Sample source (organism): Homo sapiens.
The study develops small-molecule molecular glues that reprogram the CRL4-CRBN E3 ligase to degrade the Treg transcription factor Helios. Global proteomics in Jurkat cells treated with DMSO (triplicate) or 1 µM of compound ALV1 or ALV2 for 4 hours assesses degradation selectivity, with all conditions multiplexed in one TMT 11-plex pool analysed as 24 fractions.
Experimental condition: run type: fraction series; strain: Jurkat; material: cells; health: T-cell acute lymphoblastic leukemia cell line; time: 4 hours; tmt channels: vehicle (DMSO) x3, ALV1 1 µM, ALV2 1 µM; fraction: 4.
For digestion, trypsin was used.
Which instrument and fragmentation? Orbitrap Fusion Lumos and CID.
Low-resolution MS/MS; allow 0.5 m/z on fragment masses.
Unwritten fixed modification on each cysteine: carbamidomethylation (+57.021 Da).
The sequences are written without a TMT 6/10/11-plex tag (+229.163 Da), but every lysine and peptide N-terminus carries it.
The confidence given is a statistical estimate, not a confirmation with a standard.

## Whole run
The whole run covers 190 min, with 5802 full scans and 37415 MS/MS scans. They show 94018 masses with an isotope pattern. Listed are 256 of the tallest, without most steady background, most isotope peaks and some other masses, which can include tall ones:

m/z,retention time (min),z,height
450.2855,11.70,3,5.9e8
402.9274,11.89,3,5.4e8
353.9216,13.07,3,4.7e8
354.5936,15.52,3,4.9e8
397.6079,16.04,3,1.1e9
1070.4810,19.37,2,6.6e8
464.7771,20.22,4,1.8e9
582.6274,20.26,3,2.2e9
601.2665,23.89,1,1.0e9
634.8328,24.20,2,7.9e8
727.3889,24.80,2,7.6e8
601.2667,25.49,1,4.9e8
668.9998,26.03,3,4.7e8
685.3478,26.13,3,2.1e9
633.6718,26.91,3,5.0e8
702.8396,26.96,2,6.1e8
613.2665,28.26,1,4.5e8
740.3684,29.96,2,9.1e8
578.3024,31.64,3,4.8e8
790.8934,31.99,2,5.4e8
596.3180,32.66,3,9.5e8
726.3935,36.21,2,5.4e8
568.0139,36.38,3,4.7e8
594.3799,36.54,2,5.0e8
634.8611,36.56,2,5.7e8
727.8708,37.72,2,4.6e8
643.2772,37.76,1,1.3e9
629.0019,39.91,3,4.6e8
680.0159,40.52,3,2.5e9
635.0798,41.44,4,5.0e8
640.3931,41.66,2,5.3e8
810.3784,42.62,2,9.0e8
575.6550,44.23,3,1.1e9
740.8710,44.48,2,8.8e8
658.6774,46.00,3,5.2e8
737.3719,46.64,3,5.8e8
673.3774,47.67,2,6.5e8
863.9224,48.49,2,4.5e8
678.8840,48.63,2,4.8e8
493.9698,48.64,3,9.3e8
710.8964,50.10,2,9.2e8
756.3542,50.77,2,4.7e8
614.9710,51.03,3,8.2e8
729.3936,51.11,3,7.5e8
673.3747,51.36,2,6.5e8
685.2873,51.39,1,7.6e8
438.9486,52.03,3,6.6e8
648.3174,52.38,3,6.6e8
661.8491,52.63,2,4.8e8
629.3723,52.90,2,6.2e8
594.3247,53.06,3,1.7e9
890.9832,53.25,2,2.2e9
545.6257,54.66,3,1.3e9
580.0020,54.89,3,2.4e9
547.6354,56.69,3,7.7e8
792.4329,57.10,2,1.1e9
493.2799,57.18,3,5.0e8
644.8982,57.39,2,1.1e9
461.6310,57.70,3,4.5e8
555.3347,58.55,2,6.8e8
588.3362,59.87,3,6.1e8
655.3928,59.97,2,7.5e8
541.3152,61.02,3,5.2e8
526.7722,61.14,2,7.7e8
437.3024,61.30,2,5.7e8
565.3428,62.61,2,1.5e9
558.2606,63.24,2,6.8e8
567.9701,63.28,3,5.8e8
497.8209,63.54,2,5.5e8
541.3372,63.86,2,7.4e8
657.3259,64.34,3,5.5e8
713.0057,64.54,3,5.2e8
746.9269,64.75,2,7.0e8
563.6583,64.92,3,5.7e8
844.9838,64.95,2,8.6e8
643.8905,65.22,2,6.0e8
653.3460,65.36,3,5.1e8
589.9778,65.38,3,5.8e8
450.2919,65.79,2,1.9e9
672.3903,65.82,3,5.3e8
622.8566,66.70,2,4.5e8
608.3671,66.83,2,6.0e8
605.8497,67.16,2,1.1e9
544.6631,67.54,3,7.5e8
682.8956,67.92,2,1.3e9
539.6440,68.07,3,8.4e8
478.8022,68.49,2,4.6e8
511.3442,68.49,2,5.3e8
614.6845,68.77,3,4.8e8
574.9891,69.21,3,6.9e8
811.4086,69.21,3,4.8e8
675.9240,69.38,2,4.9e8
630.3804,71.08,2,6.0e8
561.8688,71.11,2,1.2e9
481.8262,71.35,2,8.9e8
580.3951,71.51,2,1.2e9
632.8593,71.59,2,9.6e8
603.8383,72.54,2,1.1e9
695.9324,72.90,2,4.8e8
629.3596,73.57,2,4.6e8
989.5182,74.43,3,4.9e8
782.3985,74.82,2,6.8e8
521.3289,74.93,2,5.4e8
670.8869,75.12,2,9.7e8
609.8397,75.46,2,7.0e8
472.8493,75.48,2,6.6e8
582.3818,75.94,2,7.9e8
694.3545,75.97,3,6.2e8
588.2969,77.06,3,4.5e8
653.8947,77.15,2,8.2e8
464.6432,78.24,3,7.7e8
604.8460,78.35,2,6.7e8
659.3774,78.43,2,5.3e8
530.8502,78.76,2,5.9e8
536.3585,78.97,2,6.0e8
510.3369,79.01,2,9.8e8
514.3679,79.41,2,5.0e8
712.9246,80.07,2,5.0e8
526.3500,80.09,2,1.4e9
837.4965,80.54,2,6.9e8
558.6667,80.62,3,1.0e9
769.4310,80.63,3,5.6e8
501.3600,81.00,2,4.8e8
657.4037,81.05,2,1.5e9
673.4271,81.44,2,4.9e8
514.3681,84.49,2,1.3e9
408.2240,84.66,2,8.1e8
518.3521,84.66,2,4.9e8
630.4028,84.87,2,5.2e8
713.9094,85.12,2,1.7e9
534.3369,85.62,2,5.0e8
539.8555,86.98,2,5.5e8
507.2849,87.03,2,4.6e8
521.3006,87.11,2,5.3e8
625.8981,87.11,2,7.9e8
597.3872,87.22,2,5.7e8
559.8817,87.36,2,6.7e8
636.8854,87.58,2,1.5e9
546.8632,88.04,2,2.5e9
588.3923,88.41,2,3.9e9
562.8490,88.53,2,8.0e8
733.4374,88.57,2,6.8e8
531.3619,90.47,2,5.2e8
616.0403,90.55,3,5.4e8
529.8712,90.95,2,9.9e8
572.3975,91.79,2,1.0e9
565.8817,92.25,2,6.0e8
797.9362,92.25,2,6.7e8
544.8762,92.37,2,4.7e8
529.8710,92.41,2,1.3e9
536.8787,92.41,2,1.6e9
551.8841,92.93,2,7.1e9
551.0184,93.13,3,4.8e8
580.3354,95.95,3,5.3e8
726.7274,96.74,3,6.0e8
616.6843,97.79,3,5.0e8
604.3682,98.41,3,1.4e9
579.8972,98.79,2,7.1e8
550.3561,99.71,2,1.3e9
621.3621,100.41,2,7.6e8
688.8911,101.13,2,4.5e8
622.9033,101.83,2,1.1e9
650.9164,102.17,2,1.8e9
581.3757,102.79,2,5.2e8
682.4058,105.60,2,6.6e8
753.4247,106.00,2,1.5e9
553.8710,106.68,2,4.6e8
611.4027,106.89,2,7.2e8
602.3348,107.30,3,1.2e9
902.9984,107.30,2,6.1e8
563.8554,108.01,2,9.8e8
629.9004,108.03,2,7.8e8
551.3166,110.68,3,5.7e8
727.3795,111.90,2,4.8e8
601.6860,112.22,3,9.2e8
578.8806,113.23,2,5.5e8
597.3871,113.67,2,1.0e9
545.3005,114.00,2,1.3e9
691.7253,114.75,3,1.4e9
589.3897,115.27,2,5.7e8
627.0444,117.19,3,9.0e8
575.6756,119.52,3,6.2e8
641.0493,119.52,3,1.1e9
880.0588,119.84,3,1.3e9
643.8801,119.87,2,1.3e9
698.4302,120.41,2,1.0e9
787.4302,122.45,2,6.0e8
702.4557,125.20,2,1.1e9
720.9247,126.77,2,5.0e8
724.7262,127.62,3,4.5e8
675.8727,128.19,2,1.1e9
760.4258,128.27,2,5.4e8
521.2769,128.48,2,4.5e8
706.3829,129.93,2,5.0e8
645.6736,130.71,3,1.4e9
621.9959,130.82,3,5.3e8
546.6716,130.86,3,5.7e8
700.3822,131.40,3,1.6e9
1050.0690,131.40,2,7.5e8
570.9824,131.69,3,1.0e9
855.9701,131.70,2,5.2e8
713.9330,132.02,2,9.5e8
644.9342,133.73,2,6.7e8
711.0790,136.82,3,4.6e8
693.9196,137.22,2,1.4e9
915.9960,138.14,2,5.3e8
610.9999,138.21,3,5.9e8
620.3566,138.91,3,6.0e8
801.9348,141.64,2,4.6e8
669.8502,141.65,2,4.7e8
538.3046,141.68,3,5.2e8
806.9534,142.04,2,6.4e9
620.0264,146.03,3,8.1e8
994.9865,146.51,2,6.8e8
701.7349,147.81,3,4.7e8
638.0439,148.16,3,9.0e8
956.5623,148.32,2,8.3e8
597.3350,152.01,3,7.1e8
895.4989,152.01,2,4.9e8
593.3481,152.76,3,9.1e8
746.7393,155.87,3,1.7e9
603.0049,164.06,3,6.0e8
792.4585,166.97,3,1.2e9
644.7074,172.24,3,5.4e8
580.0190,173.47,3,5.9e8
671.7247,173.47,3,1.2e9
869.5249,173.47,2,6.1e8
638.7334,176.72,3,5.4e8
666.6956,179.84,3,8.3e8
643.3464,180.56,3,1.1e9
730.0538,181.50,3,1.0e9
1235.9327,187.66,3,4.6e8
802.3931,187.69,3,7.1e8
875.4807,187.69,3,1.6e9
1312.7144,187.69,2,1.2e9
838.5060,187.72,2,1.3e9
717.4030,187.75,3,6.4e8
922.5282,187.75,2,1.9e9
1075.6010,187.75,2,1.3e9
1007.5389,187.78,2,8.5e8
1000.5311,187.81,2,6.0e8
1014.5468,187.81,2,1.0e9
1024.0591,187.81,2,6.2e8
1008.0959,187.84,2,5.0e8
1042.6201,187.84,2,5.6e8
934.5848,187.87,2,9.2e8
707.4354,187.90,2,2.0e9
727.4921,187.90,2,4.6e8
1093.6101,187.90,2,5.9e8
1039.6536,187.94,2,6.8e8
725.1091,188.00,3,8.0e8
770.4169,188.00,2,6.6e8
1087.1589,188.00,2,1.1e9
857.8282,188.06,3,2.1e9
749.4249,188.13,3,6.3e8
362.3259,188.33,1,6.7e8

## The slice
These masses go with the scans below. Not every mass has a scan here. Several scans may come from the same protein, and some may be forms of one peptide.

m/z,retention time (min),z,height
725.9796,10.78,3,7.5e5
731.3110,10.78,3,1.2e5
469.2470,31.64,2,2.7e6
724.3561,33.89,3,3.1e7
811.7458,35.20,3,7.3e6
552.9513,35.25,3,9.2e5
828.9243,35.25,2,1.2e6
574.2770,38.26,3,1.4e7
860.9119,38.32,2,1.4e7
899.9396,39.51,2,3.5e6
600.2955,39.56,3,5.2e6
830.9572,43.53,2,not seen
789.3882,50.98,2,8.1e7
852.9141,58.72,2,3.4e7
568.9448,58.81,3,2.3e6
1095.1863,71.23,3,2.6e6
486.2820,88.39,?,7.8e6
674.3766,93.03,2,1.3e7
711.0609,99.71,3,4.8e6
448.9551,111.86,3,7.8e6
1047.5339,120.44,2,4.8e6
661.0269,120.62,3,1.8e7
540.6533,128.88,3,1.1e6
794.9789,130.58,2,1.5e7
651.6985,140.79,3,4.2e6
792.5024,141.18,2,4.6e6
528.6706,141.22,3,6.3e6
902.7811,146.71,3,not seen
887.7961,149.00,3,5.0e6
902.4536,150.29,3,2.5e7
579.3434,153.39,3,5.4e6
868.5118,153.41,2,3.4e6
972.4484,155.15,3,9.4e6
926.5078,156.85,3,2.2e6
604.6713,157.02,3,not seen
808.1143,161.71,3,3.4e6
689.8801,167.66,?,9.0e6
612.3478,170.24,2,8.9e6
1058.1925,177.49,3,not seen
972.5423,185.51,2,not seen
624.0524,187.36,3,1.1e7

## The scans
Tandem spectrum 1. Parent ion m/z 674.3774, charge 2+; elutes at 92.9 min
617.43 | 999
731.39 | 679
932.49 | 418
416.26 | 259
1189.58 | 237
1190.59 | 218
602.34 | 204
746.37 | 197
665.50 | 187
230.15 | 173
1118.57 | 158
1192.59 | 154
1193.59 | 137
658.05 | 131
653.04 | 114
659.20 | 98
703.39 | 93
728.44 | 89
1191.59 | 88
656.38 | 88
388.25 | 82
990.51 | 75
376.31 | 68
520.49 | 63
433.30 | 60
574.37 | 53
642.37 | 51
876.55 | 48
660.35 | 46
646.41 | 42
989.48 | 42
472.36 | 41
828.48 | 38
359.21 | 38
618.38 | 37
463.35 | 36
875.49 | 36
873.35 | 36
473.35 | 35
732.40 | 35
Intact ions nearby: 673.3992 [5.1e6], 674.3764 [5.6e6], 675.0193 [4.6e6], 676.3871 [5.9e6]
Proposed sequence: WWEPSGK (0.99)
From: MAX gene-associated protein (MGA, Q8IWI9)
Annotation:
376.31: y1
433.30: y2
520.49: y3
617.43: y4
746.37: y5
932.49: y6
416.26: b1
602.34: b2
731.39: b3
828.48: b4
359.21: y1-NH3
728.44: y5-H2O
388.25: a1
574.37: a2
703.39: a3
665.50: precursor-H2O 2+
618.38: y4 13C
732.40: b3 13C

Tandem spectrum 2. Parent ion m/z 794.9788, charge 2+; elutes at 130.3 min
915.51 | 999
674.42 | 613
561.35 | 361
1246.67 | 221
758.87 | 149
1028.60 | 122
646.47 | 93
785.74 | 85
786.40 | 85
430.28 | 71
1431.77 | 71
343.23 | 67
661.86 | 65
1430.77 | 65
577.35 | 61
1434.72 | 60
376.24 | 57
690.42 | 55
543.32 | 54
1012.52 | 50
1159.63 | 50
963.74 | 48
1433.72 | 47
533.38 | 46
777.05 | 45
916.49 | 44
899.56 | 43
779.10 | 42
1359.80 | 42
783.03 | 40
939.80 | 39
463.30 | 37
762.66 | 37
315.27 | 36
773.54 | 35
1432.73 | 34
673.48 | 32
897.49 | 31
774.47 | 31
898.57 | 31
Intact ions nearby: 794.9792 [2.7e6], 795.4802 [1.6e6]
Proposed sequence: ISMIPQLNSK (0.99)
From: G2/mitotic-specific cyclin-B2 (CCNB2, O95067)
Annotation:
376.24: y1
463.30: y2
577.35: y3
690.42: y4
915.51: y6
1028.60: y7
1159.63: y8
1246.67: y9
343.23: b1
430.28: b2
561.35: b3
674.42: b4
899.56: b6
1012.52: b7
673.48: y4-NH3
897.49: y6-H2O
543.32: b3-H2O
315.27: a1
533.38: a3
646.47: a4
785.74: precursor-H2O 2+
916.49: y6 13C

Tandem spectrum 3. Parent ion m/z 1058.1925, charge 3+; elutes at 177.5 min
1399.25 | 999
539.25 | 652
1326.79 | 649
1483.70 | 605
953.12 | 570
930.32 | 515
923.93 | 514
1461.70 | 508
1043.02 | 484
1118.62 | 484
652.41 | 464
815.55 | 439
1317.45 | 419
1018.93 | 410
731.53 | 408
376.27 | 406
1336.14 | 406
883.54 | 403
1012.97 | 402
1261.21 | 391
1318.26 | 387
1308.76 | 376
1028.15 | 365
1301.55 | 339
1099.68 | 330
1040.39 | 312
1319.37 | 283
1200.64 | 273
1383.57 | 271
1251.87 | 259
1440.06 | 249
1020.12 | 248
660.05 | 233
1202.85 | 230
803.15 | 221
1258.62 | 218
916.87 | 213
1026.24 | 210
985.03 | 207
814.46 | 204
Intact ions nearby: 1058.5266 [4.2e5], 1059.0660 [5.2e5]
Proposed sequence: VLAEAGLSETNFSEM(ox)TESTDYLYK (0.90)
From: SWI/SNF-related matrix-associated actin-dependent regulator of chromatin subfamily A-like protein 1 (SMARCAL1, Q9NZC9)
Annotation:
376.27: y1
539.25: y2
652.41: y3
815.55: y4
1118.62: y7
883.54: b7
1099.68: b9
1200.64: b10
1461.70: b12
731.53: b12 2+
1028.15: b17 2+
1261.21: b21 2+
1317.45: b22 2+
1399.25: b23 2+
1308.76: b22-H2O 2+
930.32: y5 or y13 2+

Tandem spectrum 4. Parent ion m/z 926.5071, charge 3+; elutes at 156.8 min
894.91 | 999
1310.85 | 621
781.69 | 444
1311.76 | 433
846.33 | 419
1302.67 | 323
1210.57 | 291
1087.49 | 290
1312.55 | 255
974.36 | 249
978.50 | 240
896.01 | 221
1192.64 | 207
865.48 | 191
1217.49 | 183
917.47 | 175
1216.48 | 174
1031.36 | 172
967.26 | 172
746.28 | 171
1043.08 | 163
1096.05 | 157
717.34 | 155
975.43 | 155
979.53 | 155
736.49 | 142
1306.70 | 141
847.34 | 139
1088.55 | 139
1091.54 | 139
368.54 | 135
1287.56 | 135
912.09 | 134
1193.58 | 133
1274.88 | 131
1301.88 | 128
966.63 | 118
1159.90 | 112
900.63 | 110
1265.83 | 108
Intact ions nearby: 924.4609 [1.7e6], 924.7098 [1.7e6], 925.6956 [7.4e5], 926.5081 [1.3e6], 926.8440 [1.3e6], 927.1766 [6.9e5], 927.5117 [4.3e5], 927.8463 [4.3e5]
Proposed sequence: ETQEEAGIEAGQLTIIEGFKR (0.99)
From: Bis(5'-nucleosyl)-tetraphosphatase [asymmetrical] (NUDT2, P50583)
Annotation:
736.49: y4
865.48: y5
978.50: y6
1091.54: y7
1192.64: y8
746.28: y11 2+
781.69: y12 2+
966.63: y16 2+
1031.36: y17 2+
1096.05: y18 2+
1159.90: y19 2+
1210.57: y20 2+
846.33: b5
917.47: b6
974.36: b7
1087.49: b8
1216.48: b9
1287.56: b10
900.63: b15 2+
1302.67: b20 2+
717.34: b4 or y10 2+
847.34: b5 13C
975.43: b7 13C
979.53: y6 13C
1088.55: b8 13C
1193.58: y8 13C

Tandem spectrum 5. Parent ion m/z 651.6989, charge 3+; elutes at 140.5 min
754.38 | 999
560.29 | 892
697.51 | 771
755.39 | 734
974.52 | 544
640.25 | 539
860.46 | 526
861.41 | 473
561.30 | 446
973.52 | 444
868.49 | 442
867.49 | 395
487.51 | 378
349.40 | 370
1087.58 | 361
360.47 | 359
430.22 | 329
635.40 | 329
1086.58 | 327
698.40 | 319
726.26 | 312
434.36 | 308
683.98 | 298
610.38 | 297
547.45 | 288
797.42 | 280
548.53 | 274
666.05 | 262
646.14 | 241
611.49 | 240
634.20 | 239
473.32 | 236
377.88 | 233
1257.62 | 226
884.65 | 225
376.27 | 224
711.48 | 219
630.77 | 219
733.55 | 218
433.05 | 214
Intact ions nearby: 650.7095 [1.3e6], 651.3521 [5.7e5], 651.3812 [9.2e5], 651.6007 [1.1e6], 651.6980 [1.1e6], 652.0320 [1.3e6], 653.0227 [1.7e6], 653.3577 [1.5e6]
Proposed sequence: LEVCELLLGHGAAVSR (0.99)
From: Protein TANC1 (TANC1, Q9C0D5)
Annotation:
560.29: y6
349.40: y7 2+
754.38: y8
377.88: y8 2+
867.49: y9
434.36: y9 2+
547.45: y11 2+
860.46: b5
973.52: b6
1086.58: b7
726.26: b11 2+
697.51: b10 2+ or y7
561.30: y6 13C

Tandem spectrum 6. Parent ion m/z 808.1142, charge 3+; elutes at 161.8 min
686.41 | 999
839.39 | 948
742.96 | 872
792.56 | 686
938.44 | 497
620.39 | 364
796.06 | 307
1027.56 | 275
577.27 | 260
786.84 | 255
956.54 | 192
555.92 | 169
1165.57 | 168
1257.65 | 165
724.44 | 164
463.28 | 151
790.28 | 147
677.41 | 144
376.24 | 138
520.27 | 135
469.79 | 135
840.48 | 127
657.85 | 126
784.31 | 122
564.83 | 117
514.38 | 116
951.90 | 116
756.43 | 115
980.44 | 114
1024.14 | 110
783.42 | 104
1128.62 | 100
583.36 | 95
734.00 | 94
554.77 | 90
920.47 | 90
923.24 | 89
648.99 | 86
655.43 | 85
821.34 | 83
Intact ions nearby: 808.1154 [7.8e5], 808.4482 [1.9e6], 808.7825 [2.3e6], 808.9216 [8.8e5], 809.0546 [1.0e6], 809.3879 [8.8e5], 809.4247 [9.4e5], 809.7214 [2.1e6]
Proposed sequence: IVNVTSLATEGGLVDM(ox)GGSK (0.99)
From: MAX gene-associated protein (MGA, Q8IWI9)
Annotation:
376.24: y1
463.28: y2
520.27: y3
577.27: y4
724.44: y5
839.39: y6
938.44: y7
554.77: y9 2+
1165.57: y10
583.36: y10 2+
790.28: y14 2+
655.43: b4
756.43: b5
956.54: b7
1027.56: b8
1128.62: b9
564.83: b9 2+
1257.65: b10
657.85: b11 2+
686.41: b12 2+
742.96: b13 2+
792.56: b14 2+
951.90: b17 2+
980.44: b18 2+
1024.14: b19 2+
821.34: y6-H2O
920.47: y7-H2O
620.39: b10-H2O 2+
648.99: b11-H2O 2+
677.41: b12-H2O 2+
783.42: b14-H2O 2+
734.00: y13 2+ or b13-H2O 2+
840.48: y6 13C

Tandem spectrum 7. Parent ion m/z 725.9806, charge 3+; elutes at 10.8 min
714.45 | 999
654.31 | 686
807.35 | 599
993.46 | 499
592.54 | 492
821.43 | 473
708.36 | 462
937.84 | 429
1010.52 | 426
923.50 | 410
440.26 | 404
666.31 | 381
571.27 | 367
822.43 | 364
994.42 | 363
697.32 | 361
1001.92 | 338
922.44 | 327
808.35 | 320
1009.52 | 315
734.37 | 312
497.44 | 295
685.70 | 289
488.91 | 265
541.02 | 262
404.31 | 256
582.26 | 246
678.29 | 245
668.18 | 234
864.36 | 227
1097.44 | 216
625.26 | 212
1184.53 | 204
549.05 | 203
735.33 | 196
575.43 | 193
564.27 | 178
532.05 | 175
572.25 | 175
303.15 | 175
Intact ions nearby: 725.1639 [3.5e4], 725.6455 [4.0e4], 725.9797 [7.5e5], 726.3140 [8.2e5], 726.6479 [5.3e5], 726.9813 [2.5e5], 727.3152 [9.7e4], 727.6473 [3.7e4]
Proposed sequence: SSCNEGESSSTSYMHQR (0.99)
From: MAX gene-associated protein (MGA, Q8IWI9)
Annotation:
303.15: y2
440.26: y3
571.27: y4
734.37: y5
821.43: y6
922.44: y7
1009.52: y8
549.05: y9 2+
592.54: y10 2+
685.70: y12 2+
404.31: b2
564.27: b3
678.29: b4
807.35: b5
864.36: b6
993.46: b7
497.44: b7 2+
541.02: b8 2+
937.84: b15 2+
532.05: b8-H2O 2+
575.43: b9-H2O 2+
572.25: y4 13C
808.35: b5 13C
994.42: b7 13C

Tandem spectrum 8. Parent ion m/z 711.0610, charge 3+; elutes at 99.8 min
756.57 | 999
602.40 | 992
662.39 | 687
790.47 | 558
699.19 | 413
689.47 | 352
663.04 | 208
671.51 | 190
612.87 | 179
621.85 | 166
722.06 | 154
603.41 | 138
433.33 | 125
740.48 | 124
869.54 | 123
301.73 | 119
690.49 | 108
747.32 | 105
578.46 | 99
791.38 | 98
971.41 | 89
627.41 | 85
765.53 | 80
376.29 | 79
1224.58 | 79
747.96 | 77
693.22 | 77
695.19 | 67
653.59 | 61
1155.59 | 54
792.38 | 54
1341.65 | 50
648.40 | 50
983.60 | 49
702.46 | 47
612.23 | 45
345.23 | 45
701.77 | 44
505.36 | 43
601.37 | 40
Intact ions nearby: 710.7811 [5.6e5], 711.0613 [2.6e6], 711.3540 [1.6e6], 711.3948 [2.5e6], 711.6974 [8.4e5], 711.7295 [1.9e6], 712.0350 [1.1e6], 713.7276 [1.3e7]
Proposed sequence: VQGLLENGDSVTSPEK (0.99)
From: Lysine-specific demethylase 5C (KDM5C, P41229)
Annotation:
376.29: y1
505.36: y2
602.40: y3
301.73: y3 2+
689.47: y4
345.23: y4 2+
790.47: y5
627.41: b4
740.48: b5
869.54: b6
983.60: b7
1155.59: b9
578.46: b9 2+
621.85: b10 2+
1341.65: b11
671.51: b11 2+
722.06: b12 2+
765.53: b13 2+
1224.58: b10-H2O
612.87: b10-H2O 2+
662.39: b11-H2O 2+
756.57: b13-H2O 2+
603.41: y3 13C
690.49: y4 13C
791.38: y5 13C

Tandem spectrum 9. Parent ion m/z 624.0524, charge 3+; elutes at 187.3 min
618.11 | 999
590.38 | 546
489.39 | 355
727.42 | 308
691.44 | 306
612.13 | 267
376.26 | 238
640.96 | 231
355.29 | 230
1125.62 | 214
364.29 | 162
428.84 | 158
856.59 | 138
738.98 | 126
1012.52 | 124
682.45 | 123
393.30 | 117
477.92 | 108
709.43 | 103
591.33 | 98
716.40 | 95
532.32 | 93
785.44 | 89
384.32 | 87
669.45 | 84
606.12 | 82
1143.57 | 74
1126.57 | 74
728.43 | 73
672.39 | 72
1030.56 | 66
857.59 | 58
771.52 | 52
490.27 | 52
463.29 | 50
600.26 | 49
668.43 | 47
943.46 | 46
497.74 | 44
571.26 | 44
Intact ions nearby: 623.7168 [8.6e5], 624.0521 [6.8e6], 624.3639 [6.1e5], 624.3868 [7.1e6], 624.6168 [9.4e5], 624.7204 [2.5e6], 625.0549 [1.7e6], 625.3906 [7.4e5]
Proposed sequence: VLETLASSLHTLK (0.99)
From: Leucine-rich repeat-containing protein 41 (LRRC41, Q15345)
Annotation:
376.26: y1
489.39: y2
590.38: y3
727.42: y4
364.29: y4 2+
771.52: y12 2+
571.26: b3
672.39: b4
785.44: b5
393.30: b5 2+
856.59: b6
428.84: b6 2+
943.46: b7
1030.56: b8
1143.57: b9
640.96: b10 2+
691.44: b11 2+
709.43: y4-H2O
463.29: b7-H2O 2+
1012.52: b8-H2O
1125.62: b9-H2O
682.45: b11-H2O 2+
738.98: b12-H2O 2+
618.11: precursor-H2O 3+
490.27: y2 13C
591.33: y3 13C
728.43: y4 13C
857.59: b6 13C
1126.57: b9-H2O 13C

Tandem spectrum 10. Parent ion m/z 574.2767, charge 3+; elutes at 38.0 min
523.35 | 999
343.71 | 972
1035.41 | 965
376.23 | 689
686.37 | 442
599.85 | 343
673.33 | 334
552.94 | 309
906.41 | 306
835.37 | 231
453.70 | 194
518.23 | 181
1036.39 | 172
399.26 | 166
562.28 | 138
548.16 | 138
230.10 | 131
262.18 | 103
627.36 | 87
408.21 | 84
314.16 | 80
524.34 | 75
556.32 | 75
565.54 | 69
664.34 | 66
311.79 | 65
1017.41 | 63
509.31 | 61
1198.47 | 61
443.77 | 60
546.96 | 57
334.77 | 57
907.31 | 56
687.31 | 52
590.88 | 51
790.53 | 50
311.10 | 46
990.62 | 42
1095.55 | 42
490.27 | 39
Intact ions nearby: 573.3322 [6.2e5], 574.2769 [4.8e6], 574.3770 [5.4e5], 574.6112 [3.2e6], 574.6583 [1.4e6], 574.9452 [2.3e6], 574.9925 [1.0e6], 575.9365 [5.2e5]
Proposed sequence: PYDDDAEYM(ox)K (0.99)
From: Protein flightless-1 homolog (FLII, Q13045)
Annotation:
376.23: y1
523.35: y2
262.18: y2 2+
686.37: y3
343.71: y3 2+
408.21: y4 2+
443.77: y5 2+
490.27: b2
835.37: b5
906.41: b6
453.70: b6 2+
1035.41: b7
518.23: b7 2+
1198.47: b8
599.85: b8 2+
673.33: b9 2+
1017.41: b7-H2O
509.31: b7-H2O 2+
590.88: b8-H2O 2+
664.34: b9-H2O 2+
524.34: y2 13C
687.31: y3 13C
907.31: b6 13C
1036.39: b7 13C

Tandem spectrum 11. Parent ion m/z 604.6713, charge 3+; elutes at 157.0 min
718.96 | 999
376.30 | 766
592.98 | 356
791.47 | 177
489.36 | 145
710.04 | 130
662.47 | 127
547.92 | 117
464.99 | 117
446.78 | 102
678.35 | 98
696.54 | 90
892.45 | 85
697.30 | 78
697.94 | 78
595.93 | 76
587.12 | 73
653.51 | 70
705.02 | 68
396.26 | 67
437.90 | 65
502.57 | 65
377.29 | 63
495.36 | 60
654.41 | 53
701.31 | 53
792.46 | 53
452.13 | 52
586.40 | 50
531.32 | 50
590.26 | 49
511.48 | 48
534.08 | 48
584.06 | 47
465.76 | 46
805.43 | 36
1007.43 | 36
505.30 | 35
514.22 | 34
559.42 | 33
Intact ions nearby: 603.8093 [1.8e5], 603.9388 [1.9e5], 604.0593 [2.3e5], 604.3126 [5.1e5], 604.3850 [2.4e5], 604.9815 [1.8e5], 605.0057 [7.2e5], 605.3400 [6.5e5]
Proposed sequence: no confident match

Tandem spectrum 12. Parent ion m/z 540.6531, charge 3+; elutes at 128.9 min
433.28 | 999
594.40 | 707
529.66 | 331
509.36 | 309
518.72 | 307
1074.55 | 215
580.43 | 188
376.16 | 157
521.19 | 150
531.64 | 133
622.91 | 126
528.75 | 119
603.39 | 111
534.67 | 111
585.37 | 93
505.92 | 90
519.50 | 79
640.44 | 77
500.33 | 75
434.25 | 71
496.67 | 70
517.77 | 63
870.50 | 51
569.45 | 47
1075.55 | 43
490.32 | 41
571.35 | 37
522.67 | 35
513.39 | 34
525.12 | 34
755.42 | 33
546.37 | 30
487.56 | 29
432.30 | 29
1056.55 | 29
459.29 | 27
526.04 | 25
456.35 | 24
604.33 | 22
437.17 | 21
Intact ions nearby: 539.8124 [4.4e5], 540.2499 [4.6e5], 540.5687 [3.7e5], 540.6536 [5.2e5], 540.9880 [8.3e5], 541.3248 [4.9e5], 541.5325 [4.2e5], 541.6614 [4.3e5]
Proposed sequence: LLLADDM(ox)GLGK (0.99)
From: SWI/SNF-related matrix-associated actin-dependent regulator of chromatin subfamily A-like protein 1 (SMARCAL1, Q9NZC9)
Annotation:
433.28: y2
546.37: y3
603.39: y4
456.35: b2
569.45: b3
640.44: b4
755.42: b5
870.50: b6
509.36: b7 2+
1074.55: b8
594.40: b9 2+
622.91: b10 2+
500.33: b7-H2O 2+
1056.55: b8-H2O
528.75: b8-H2O 2+
376.16: y5 2+ or y1
585.37: y4-H2O or b9-H2O 2+
534.67: precursor-H2O 3+
434.25: y2 13C
604.33: y4 13C
1075.55: b8 13C

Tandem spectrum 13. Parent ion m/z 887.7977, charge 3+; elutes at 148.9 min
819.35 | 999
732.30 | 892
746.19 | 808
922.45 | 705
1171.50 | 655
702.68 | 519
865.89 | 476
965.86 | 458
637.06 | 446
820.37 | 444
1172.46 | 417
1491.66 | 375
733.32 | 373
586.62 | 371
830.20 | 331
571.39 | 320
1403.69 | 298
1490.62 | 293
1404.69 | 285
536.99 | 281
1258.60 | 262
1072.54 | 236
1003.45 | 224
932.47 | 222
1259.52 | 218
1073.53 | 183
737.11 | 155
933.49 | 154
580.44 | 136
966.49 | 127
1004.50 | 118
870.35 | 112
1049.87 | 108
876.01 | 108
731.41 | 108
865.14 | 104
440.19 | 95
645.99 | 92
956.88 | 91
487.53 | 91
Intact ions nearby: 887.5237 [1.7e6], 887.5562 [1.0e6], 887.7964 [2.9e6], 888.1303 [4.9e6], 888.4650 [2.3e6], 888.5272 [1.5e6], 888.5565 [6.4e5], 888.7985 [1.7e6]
Proposed sequence: SSVDLNQVSMLSPAALSPASSSQR (0.90)
From: Transcription factor SPT20 homolog (SUPT20H, Q8NEM7)
Annotation:
732.30: y7
819.35: y8
932.47: y9
1003.45: y10
1171.50: y12
586.62: y12 2+
1258.60: y13
731.41: b5
1072.54: b8
536.99: b8 2+
580.44: b9 2+
645.99: b10 2+
1403.69: b11
1490.62: b12
746.19: b12 2+
830.20: b14 2+
865.89: b15 2+
922.45: b16 2+
1049.87: b19 2+
737.11: b12-H2O 2+
965.86: y19 2+ or b17 2+
733.32: y7 13C
820.37: y8 13C
933.49: y9 13C
1004.50: y10 13C
1073.53: b8 13C
1172.46: y12 13C
1259.52: y13 13C
1404.69: b11 13C

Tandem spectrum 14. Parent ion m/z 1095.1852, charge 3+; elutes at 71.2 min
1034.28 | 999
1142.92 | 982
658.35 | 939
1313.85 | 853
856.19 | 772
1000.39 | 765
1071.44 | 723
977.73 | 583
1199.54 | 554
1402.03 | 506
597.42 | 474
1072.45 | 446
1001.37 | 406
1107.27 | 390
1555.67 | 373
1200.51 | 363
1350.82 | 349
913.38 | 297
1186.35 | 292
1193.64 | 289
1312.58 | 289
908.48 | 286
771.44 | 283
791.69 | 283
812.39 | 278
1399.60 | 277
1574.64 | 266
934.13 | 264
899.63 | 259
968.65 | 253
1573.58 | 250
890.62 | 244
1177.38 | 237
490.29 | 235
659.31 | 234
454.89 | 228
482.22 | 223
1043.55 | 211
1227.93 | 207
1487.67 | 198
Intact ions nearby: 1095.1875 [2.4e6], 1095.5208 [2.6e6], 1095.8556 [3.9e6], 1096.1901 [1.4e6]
Proposed sequence: EALDIHAVDGTTEESSSLQASTTNDSGYR (0.99)
From: MAX gene-associated protein (MGA, Q8IWI9)
Annotation:
482.22: y4
812.39: y7
913.38: y8
1000.39: y9
1071.44: y10
1199.54: y11
1312.58: y12
1399.60: y13
1573.58: y15
1313.85: y25 2+
658.35: b4
771.44: b5
908.48: b6
454.89: b6 2+
490.29: b7 2+
1193.64: b9
791.69: b13 2+
856.19: b14 2+
899.63: b15 2+
1107.27: b19 2+
1142.92: b20 2+
1186.35: b21 2+
1402.03: b25 2+
1555.67: b28 2+
934.13: b16-H2O 2+
597.42: b9 2+ or y5
890.62: b15-H2O 2+ or b6-H2O
1177.38: b21-H2O 2+ or b21-NH3 2+
1227.93: b22-H2O 2+ or b22-NH3 2+
659.31: b4 13C
1001.37: y9 13C
1072.45: y10 13C
1200.51: y11 13C
1574.64: y15 13C

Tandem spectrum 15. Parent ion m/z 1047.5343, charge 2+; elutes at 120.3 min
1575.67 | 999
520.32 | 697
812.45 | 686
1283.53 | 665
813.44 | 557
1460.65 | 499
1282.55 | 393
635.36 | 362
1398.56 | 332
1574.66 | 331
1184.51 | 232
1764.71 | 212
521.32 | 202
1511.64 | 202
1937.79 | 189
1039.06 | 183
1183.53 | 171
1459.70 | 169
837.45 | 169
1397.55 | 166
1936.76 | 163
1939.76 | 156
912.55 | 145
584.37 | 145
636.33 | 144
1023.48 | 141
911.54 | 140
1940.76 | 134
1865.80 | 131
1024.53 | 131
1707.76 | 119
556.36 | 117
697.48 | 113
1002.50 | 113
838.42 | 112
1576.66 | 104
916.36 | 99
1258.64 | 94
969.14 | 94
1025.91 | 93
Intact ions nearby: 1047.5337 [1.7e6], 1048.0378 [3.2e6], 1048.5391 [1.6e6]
Proposed sequence: TGPVLDVCWSDDGSK (0.99)
From: mRNA export factor RAE1 (RAE1, P78406)
Annotation:
520.32: y3
635.36: y4
837.45: y6
1023.48: y7
1183.53: y8
1282.55: y9
1397.55: y10
584.37: b4
697.48: b5
812.45: b6
911.54: b7
1459.70: b11
1574.66: b12
556.36: a4
521.32: y3 13C
636.33: y4 13C
838.42: y6 13C

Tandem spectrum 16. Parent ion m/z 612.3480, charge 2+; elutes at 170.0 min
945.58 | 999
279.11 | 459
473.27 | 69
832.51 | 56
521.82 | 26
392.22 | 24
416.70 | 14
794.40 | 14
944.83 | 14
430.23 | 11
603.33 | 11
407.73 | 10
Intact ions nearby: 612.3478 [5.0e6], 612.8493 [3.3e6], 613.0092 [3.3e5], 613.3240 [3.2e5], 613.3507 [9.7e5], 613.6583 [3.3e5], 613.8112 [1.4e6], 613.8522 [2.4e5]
Proposed sequence: VTPGTFIPY (0.90)
From: C-Jun-amino-terminal kinase-interacting protein 4 (SPAG9, O60271)
Annotation:
279.11: y2
392.22: y3
794.40: y7
430.23: b2
832.51: b6
945.58: b7

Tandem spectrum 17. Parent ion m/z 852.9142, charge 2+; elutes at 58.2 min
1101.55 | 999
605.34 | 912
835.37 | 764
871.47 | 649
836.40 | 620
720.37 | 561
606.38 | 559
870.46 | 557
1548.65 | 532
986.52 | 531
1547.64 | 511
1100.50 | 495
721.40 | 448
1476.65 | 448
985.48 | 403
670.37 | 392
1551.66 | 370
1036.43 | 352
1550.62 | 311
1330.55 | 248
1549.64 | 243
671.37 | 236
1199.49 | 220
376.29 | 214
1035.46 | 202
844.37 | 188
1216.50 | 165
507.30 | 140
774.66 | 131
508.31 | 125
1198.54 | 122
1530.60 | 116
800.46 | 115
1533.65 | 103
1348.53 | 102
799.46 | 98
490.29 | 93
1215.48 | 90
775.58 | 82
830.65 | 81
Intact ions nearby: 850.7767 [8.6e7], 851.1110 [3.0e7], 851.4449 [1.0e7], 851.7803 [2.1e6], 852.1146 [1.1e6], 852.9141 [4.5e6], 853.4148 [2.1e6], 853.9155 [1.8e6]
Against scan 10, the neutral mass is about 15.99 Da lighter. The peaks in common include scan 10's b2, b5, b7, b8 and y1. Shifted by that mass: scan 10's y2 to 507.30, y3 to 670.37.
Proposed sequence: PYDDDAEYMK (0.99)
From: Protein flightless-1 homolog (FLII, Q13045)
Annotation:
376.29: y1
507.30: y2
670.37: y3
799.46: y4
870.46: y5
985.48: y6
1100.50: y7
1215.48: y8
490.29: b2
605.34: b3
720.37: b4
835.37: b5
1035.46: b7
1198.54: b8

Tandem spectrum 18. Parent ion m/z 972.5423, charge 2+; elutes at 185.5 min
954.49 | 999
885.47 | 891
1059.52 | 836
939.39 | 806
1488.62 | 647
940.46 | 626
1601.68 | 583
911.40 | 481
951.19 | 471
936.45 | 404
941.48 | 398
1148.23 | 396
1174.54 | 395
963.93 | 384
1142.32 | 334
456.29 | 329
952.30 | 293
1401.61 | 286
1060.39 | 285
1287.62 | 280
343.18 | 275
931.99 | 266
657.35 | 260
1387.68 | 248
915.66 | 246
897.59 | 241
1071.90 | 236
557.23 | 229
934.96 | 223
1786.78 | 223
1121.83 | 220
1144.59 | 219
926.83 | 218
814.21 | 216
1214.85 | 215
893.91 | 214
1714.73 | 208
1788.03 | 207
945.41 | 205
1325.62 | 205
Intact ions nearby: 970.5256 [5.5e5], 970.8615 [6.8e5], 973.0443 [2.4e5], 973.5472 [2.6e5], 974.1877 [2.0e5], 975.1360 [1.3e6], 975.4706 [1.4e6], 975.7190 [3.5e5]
Proposed sequence: IISNLDCVNEVIGIR (0.99)
From: Serine/threonine-protein phosphatase 2A 65 kDa regulatory subunit A alpha isoform (PPP2R1A, P30153) (or a close relative)
Annotation:
557.23: y5
1059.52: y9
1174.54: y10
1287.62: y11
1401.61: y12
1488.62: y13
1601.68: y14
343.18: b1
456.29: b2
657.35: b4
885.47: b6
1144.59: b8
1387.68: b10
963.93: precursor-H2O 2+
1060.39: y9 13C

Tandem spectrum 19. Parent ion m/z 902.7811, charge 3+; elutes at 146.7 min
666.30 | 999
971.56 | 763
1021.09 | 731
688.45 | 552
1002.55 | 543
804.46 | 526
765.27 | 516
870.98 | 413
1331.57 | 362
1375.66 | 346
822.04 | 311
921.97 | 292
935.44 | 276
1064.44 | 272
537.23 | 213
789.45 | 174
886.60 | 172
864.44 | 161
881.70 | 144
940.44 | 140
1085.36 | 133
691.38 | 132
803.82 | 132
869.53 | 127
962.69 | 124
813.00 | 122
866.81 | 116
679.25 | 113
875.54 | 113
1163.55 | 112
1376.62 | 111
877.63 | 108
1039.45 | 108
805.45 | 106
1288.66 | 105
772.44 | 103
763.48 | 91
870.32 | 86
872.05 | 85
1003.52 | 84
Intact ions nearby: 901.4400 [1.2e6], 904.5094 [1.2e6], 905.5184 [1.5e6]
Proposed sequence: CSTLLVVGDNSPAVEAVVECN(deam)SR (0.95)
From: Protein NDRG3 (NDRG3, Q9UGV2)
Annotation:
537.23: y4
666.30: y5
765.27: y6
864.44: y7
935.44: y8
1064.44: y9
1163.55: y10
1331.57: y12
691.38: b4
804.46: b5
1002.55: b7
1288.66: b10
1375.66: b11
688.45: b11 2+
772.44: b13 2+
822.04: b14 2+
886.60: b15 2+
921.97: b16 2+
971.56: b17 2+
1021.09: b18 2+
763.48: b13-H2O 2+
813.00: b14-H2O 2+
877.63: b15-H2O 2+
962.69: b17-H2O 2+
875.54: a6
805.45: b5 13C
1003.52: b7 13C
1376.62: b11 13C

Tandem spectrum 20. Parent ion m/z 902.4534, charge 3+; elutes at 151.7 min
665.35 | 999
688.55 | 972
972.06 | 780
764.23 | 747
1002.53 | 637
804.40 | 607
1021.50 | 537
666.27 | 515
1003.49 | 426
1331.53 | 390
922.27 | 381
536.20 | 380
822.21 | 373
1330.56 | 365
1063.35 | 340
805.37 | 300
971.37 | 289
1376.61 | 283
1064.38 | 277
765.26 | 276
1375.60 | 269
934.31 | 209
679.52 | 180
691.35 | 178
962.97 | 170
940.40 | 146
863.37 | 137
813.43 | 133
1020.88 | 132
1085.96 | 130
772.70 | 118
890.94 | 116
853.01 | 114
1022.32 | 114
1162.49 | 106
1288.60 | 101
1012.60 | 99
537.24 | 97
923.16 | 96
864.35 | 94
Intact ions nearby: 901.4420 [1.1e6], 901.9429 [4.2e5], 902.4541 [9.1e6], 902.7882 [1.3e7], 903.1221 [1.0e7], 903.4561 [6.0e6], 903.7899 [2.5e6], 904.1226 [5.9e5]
Relative to scan 19, the neutral mass is about 0.98 Da lighter. The peaks in common include that scan's b10, b11, b11 2+, b13 2+, b14 2+, b16 2+, b17 2+ and b18 2+.
Proposed sequence: CSTLLVVGDNSPAVEAVVECNSR (0.99)
From: Protein NDRG3 (NDRG3, Q9UGV2)
Annotation:
536.20: y4
665.35: y5
764.23: y6
863.37: y7
934.31: y8
1063.35: y9
1162.49: y10
1330.56: y12
691.35: b4
804.40: b5
1002.53: b7
1288.60: b10
1375.60: b11
688.55: b11 2+
772.70: b13 2+
822.21: b14 2+
922.27: b16 2+
971.37: b17 2+
1021.50: b18 2+
1085.96: b19 2+
679.52: b11-H2O 2+
537.24: y4 13C
666.27: y5 13C
765.26: y6 13C
805.37: b5 13C
864.35: y7 13C
1003.49: b7 13C
1376.61: b11 13C

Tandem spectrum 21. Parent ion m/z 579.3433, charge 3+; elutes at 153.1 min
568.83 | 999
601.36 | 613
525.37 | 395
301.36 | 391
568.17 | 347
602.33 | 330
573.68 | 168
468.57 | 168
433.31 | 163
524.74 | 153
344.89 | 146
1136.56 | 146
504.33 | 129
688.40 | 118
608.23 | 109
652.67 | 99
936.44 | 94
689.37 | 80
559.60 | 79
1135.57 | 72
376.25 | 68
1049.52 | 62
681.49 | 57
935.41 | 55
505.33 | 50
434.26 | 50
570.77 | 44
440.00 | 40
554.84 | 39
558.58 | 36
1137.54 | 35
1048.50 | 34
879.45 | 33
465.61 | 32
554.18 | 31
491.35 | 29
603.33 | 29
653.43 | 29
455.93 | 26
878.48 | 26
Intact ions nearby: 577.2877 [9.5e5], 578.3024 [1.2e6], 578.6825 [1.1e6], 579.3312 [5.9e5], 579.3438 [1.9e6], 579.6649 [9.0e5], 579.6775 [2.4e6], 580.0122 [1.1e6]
Proposed sequence: GLPFYAGLSPAGK (0.99)
From: MAX gene-associated protein (MGA, Q8IWI9)
Annotation:
376.25: y1
433.31: y2
504.33: y3
601.36: y4
301.36: y4 2+
688.40: y5
344.89: y5 2+
878.48: b6
935.41: b7
468.57: b7 2+
1048.50: b8
524.74: b8 2+
1135.57: b9
568.17: b9 2+
652.67: b11 2+
608.23: b10-H2O 2+ or b10-NH3 2+
573.68: precursor-H2O 3+
434.26: y2 13C
505.33: y3 13C

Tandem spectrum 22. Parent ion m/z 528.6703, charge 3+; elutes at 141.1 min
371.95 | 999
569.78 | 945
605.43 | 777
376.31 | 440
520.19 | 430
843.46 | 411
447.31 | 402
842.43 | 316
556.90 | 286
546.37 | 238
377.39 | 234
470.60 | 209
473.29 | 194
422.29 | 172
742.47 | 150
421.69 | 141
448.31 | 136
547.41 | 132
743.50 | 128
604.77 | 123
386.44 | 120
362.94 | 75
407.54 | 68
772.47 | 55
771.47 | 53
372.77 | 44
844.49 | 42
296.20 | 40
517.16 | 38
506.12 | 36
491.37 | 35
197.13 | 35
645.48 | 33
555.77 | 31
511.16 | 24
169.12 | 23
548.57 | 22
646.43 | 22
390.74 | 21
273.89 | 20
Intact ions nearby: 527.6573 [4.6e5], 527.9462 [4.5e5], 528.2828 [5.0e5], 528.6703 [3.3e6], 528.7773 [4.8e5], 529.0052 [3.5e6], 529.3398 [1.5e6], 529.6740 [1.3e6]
Proposed sequence: VMPTLAPVVAK (0.99)
From: MAX gene-associated protein (MGA, Q8IWI9)
Annotation:
376.31: y1
447.31: y2
546.37: y3
273.89: y3 2+
645.48: y4
742.47: y5
371.95: y5 2+
407.54: y6 2+
771.47: b5
386.44: b5 2+
842.43: b6
421.69: b6 2+
470.60: b7 2+
520.19: b8 2+
569.78: b9 2+
604.77: b10 2+
448.31: y2 13C

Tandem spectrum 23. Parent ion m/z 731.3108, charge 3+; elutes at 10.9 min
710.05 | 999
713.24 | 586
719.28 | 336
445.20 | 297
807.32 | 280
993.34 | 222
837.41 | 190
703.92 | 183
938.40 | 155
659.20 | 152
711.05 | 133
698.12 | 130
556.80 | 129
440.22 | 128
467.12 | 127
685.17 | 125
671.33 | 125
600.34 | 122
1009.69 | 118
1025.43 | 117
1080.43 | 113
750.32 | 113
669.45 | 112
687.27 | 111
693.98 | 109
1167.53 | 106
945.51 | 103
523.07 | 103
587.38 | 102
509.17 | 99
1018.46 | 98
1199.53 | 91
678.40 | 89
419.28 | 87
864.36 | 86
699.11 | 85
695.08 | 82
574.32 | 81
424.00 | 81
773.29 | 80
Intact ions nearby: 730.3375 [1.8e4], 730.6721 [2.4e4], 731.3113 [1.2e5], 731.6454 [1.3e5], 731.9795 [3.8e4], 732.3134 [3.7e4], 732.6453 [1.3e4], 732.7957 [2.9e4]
Compared with scan 7, the neutral mass is about 15.99 Da heavier. The peaks in common include that scan's b5, b6, b7 and y3. Shifted by that mass, divided by the ion's charge: scan 7's b15 2+ to 945.51, y4 to 587.38, y5 to 750.32, y6 to 837.41, y7 to 938.40.
Proposed sequence: SSCNEGESSSTSYM(ox)HQR (0.99)
From: MAX gene-associated protein (MGA, Q8IWI9)
Annotation:
440.22: y3
587.38: y4
750.32: y5
837.41: y6
419.28: y6 2+
938.40: y7
1025.43: y8
556.80: y9 2+
1199.53: y10
600.34: y10 2+
807.32: b5
864.36: b6
993.34: b7
1080.43: b8
1167.53: b9
945.51: b15 2+
1009.69: b16 2+
669.45: b11-H2O 2+
713.24: b12-H2O 2+
678.40: b11 2+ or b4

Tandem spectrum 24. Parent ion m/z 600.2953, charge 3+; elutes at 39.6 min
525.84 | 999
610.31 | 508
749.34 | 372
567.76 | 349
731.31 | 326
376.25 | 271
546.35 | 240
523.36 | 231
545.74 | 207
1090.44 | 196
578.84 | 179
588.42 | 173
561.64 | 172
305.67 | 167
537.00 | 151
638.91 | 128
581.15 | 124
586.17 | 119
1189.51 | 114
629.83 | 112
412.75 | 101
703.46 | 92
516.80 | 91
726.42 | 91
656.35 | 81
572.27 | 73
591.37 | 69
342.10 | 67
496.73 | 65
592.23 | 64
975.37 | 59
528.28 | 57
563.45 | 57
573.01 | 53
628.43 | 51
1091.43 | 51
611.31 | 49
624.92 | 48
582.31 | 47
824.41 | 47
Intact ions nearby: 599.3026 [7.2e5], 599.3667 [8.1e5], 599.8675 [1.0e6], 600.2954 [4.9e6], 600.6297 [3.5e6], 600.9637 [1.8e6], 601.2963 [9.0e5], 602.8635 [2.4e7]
Proposed sequence: GPS(ph)PTPEDVSM(ox)K (0.95)
From: G2/mitotic-specific cyclin-B2 (CCNB2, O95067)
Annotation:
376.25: y1
523.36: y2
610.31: y3
305.67: y3 2+
824.41: y5
412.75: y5 2+
525.84: y7 2+
624.92: y9 2+
749.34: b5
975.37: b7
1090.44: b8
545.74: b8 2+
1189.51: b9
638.91: b10 2+
516.80: y7-H2O 2+
731.31: b5-H2O
496.73: b8-H3PO4 2+
537.00: b8-H2O 2+
586.17: b9-H2O 2+
629.83: b10-H2O 2+
703.46: b11-H2O 2+
567.76: precursor-H3PO4 3+
611.31: y3 13C
1091.43: b8 13C

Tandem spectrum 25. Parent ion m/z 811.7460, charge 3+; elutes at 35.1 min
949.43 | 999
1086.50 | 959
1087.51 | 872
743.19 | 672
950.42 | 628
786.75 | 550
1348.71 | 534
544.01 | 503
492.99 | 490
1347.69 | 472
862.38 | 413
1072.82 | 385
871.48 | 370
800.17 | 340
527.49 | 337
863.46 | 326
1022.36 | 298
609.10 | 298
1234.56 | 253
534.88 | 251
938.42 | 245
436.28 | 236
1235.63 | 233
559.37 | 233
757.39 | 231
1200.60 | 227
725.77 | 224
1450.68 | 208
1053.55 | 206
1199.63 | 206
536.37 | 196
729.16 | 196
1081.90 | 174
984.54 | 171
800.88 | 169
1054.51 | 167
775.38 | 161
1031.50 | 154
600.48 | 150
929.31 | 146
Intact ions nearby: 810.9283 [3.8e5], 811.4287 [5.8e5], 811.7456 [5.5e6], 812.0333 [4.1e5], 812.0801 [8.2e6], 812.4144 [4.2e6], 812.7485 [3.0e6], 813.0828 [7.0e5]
Proposed sequence: ASPSGQNISYIHSSSESVTPR (0.99)
From: SWI/SNF-related matrix-associated actin-dependent regulator of chromatin subfamily A-like protein 1 (SMARCAL1, Q9NZC9)
Annotation:
559.37: y5
775.38: y7
862.38: y8
949.43: y9
1086.50: y10
544.01: y10 2+
1199.63: y11
600.48: y11 2+
725.77: y13 2+
757.39: b6
871.48: b7
436.28: b7 2+
984.54: b8
492.99: b8 2+
536.37: b9 2+
1234.56: b10
1347.69: b11
743.19: b12 2+
786.75: b13 2+
938.42: b16 2+
1031.50: b18 2+
1081.90: b19 2+
534.88: y10-H2O 2+
1053.55: b9-H2O
950.42: y9 13C
1235.63: b10 13C

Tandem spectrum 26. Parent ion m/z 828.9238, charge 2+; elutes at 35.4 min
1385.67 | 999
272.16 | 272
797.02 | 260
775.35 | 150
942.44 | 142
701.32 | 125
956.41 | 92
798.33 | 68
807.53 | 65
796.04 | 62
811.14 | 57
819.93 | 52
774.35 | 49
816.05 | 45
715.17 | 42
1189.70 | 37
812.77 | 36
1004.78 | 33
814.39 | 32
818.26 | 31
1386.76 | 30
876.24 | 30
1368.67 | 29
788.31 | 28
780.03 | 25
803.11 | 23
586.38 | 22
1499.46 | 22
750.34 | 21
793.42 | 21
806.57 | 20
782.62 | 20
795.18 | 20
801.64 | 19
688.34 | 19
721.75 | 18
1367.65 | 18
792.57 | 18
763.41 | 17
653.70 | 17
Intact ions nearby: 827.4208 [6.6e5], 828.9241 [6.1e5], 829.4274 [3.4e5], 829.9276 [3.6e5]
Proposed sequence: ENIDLQPGSSDPR (0.90)
From: Ninjurin-2 (NINJ2, Q9NZG7)
Annotation:
272.16: y2
715.17: y7
956.41: y9
586.38: b3
701.32: b4
814.39: b5
942.44: b6
1385.67: b11
1367.65: b11-H2O
1368.67: b11-NH3
819.93: precursor-H2O 2+
1386.76: b11 13C

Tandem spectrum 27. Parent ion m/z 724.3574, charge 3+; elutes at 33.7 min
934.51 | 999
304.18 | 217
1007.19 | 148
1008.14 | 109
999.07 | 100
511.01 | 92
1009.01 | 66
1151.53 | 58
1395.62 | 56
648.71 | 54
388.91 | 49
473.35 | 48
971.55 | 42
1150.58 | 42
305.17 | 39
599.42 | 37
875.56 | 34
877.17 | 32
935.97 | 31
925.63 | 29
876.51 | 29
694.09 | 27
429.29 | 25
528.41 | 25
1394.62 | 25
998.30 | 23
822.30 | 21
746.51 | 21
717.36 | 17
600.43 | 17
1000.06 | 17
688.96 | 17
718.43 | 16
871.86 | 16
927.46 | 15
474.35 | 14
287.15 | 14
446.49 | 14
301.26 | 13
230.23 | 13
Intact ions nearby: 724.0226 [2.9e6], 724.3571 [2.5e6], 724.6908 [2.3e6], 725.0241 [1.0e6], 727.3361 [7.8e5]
Proposed sequence: no reliable match

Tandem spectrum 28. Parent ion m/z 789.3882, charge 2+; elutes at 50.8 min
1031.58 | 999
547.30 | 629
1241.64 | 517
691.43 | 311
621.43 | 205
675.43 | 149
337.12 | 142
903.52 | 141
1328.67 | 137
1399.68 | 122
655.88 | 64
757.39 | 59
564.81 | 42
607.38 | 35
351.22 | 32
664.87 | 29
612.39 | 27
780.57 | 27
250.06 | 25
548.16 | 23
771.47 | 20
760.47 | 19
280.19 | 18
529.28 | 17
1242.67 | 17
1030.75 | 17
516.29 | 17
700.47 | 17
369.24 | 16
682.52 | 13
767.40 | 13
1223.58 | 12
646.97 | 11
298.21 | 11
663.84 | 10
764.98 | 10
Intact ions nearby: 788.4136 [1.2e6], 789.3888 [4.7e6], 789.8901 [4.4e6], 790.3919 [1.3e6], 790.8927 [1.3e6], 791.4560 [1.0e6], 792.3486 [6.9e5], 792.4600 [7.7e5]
Proposed sequence: TSEQLDQPISAC (0.99)
From: mRNA export factor RAE1 (RAE1, P78406)
Annotation:
250.06: y2
337.12: y3
1241.64: b9
1328.67: b10
1399.68: b11
771.47: b5-NH3
547.30: y5 or b3
675.43: b4 or y6
903.52: y8 or b6
1031.58: y9 or b7
780.57: precursor-H2O 2+
1242.67: b9 13C

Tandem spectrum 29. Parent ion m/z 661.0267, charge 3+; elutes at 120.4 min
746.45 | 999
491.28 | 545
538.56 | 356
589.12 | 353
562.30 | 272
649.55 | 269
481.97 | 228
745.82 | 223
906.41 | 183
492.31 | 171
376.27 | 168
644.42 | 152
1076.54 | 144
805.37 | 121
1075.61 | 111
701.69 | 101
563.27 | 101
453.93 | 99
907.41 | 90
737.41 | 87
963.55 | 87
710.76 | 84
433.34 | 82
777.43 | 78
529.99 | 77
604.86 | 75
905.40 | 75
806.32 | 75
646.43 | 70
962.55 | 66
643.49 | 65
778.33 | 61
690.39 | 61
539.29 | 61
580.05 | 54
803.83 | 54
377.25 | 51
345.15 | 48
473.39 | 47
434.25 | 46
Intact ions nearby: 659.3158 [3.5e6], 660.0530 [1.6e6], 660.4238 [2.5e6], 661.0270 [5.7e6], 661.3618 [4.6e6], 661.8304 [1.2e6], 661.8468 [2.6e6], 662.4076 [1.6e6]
Proposed sequence: AFSEIQGLTDQADK (0.99)
From: MAX gene-associated protein (MGA, Q8IWI9)
Annotation:
376.27: y1
491.28: y2
562.30: y3
690.39: y4
805.37: y5
906.41: y6
453.93: y6 2+
1076.54: y8
539.29: y8 2+
777.43: b5
905.40: b6
962.55: b7
481.97: b7 2+
1075.61: b8
589.12: b9 2+
710.76: b11 2+
745.82: b12 2+
803.83: b13 2+
377.25: y1 13C
492.31: y2 13C
563.27: y3 13C
806.32: y5 13C
907.41: y6 13C

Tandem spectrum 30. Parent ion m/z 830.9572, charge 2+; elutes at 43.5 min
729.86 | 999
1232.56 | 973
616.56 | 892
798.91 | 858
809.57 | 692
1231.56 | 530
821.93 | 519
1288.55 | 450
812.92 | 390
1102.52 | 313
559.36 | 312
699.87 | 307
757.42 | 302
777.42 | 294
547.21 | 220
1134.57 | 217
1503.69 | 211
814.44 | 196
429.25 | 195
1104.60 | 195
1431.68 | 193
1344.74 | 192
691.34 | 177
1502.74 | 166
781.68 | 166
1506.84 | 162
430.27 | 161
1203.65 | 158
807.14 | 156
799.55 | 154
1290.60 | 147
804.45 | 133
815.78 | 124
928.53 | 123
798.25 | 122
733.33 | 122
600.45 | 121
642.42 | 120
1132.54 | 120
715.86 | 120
Proposed sequence: SLESSAGTVAASPVR (0.99)
From: Isoform 4 of Tyrosine-protein phosphatase non-receptor type 6 (PTPN6, P29350-4)
Annotation:
600.45: y6
429.25: y9 2+
928.53: y10
1102.52: y12
1231.56: y13
616.56: y13 2+
1344.74: y14
559.36: b3
733.33: b5
804.45: b6
1132.54: b10
1203.65: b11
1290.60: b12
1104.60: a10
821.93: precursor-H2O 2+

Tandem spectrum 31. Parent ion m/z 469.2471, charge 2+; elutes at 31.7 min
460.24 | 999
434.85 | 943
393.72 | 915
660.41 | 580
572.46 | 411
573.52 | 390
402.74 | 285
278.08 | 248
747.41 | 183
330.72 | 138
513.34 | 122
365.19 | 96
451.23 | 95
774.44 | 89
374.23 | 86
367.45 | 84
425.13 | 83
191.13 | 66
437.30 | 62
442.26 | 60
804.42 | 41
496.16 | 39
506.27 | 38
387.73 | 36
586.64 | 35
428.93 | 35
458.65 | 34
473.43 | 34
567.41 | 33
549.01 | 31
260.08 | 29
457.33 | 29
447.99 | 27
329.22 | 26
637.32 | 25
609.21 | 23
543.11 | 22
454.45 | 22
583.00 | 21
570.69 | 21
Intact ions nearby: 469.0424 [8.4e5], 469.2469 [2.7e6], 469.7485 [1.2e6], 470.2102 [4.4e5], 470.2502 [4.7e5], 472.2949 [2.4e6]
Proposed sequence: VLAM(ox)SGD (0.99)
From: Serine/threonine-protein phosphatase 2A 65 kDa regulatory subunit A alpha isoform (PPP2R1A, P30153)
Annotation:
191.13: y2
278.08: y3
425.13: y4
496.16: y5
609.21: y6
329.22: b1
442.26: b2
513.34: b3
660.41: b4
747.41: b5
804.42: b6
260.08: y3-H2O
460.24: precursor-H2O 2+

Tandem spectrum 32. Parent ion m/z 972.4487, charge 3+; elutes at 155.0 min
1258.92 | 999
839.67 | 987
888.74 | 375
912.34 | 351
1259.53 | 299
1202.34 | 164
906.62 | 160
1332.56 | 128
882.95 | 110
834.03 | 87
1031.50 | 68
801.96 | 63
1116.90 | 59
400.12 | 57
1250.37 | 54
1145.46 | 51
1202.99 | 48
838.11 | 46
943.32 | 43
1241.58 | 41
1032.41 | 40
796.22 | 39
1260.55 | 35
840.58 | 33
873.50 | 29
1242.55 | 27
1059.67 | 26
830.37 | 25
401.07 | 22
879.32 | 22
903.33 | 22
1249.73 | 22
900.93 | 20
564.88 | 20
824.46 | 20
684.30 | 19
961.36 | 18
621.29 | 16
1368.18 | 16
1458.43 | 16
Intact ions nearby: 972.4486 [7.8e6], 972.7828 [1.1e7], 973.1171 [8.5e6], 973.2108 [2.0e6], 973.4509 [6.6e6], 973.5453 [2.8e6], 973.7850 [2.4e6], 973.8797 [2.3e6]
Proposed sequence: TSEQLDQPISACCFNHNGNIFAY (0.90)
From: mRNA export factor RAE1 (RAE1, P78406)
Annotation:
684.30: y6
838.11: y14 2+
903.33: b6
1031.50: b7
1241.58: b9
1059.67: b16 2+
1202.34: b19 2+
1258.92: b20 2+
1332.56: b21 2+
1242.55: b9 13C

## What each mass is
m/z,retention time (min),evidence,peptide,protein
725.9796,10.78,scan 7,SSCNEGESSSTSYMHQR,MGA
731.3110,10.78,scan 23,SSCNEGESSSTSYM(ox)HQR,MGA
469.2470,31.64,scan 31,VLAM(ox)SGD,PPP2R1A
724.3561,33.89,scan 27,unassigned,-
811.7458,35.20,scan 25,ASPSGQNISYIHSSSESVTPR,SMARCAL1
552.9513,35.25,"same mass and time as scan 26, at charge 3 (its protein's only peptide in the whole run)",ENIDLQPGSSDPR,NINJ2 (rests on one peptide)
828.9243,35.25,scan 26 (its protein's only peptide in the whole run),ENIDLQPGSSDPR,NINJ2 (rests on one peptide)
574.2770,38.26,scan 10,PYDDDAEYM(ox)K,FLII
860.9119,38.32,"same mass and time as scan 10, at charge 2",PYDDDAEYM(ox)K,FLII
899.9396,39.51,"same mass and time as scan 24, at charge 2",GPS(ph)PTPEDVSM(ox)K,CCNB2
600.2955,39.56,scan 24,GPS(ph)PTPEDVSM(ox)K,CCNB2
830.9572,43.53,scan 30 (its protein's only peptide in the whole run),SLESSAGTVAASPVR,PTPN6 (rests on one peptide)
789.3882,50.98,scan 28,TSEQLDQPISAC,RAE1
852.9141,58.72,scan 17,PYDDDAEYMK,FLII
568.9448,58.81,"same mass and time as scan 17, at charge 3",PYDDDAEYMK,FLII
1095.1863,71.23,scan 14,EALDIHAVDGTTEESSSLQASTTNDSGYR,MGA
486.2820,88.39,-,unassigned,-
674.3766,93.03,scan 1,WWEPSGK,MGA
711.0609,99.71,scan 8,VQGLLENGDSVTSPEK,KDM5C
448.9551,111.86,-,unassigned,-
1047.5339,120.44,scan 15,TGPVLDVCWSDDGSK,RAE1
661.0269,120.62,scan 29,AFSEIQGLTDQADK,MGA
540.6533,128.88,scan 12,LLLADDM(ox)GLGK,SMARCAL1
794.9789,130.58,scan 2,ISMIPQLNSK,CCNB2
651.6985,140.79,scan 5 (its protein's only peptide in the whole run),LEVCELLLGHGAAVSR,TANC1 (rests on one peptide)
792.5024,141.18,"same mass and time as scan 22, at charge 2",VMPTLAPVVAK,MGA
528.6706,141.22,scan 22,VMPTLAPVVAK,MGA
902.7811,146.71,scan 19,CSTLLVVGDNSPAVEAVVECN(deam)SR,NDRG3
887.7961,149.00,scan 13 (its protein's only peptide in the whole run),SSVDLNQVSMLSPAALSPASSSQR,SUPT20H (rests on one peptide)
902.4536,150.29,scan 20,CSTLLVVGDNSPAVEAVVECNSR,NDRG3
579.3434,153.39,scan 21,GLPFYAGLSPAGK,MGA
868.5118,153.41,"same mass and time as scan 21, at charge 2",GLPFYAGLSPAGK,MGA
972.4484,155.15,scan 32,TSEQLDQPISACCFNHNGNIFAY,RAE1
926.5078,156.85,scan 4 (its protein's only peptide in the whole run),ETQEEAGIEAGQLTIIEGFKR,NUDT2 (rests on one peptide)
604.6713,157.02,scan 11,unassigned,-
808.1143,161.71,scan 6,IVNVTSLATEGGLVDM(ox)GGSK,MGA
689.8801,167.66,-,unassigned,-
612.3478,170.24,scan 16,VTPGTFIPY,SPAG9
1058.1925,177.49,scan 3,VLAEAGLSETNFSEM(ox)TESTDYLYK,SMARCAL1
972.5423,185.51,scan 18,IISNLDCVNEVIGIR,PPP2R1A (or a close relative)
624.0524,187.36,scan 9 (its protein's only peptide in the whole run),VLETLASSLHTLK,LRRC41 (rests on one peptide)

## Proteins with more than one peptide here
- Scans 1, 6, 7, 14, 21, 22, 23 and 29: 7 peptides of MAX gene-associated protein (MGA, Q8IWI9). These scans cover residues 141-147, 672-700, 1311-1327, 1449-1461, 2467-2480, 2651-2670 and 3042-3052 of its 3065 residues.
- Scans 2 and 24: 2 peptides of G2/mitotic-specific cyclin-B2 (CCNB2, O95067). These scans cover residues 90-101 and 376-385 of its 398 residues.
- Scans 3, 12 and 25: 3 peptides of SWI/SNF-related matrix-associated actin-dependent regulator of chromatin subfamily A-like protein 1 (SMARCAL1, Q9NZC9). These scans cover residues 197-217, 454-464 and 852-875 of its 954 residues.
- Scans 15, 28 and 32: 3 peptides of mRNA export factor RAE1 (RAE1, P78406). These scans cover residues 86-100 and 310-332 of its 368 residues.
- Scans 18 and 31: 2 peptides of Serine/threonine-protein phosphatase 2A 65 kDa regulatory subunit A alpha isoform (PPP2R1A, P30153). These scans cover residues 384-398 and 486-492 of its 589 residues. 1 of the peptides could also come from a close relative.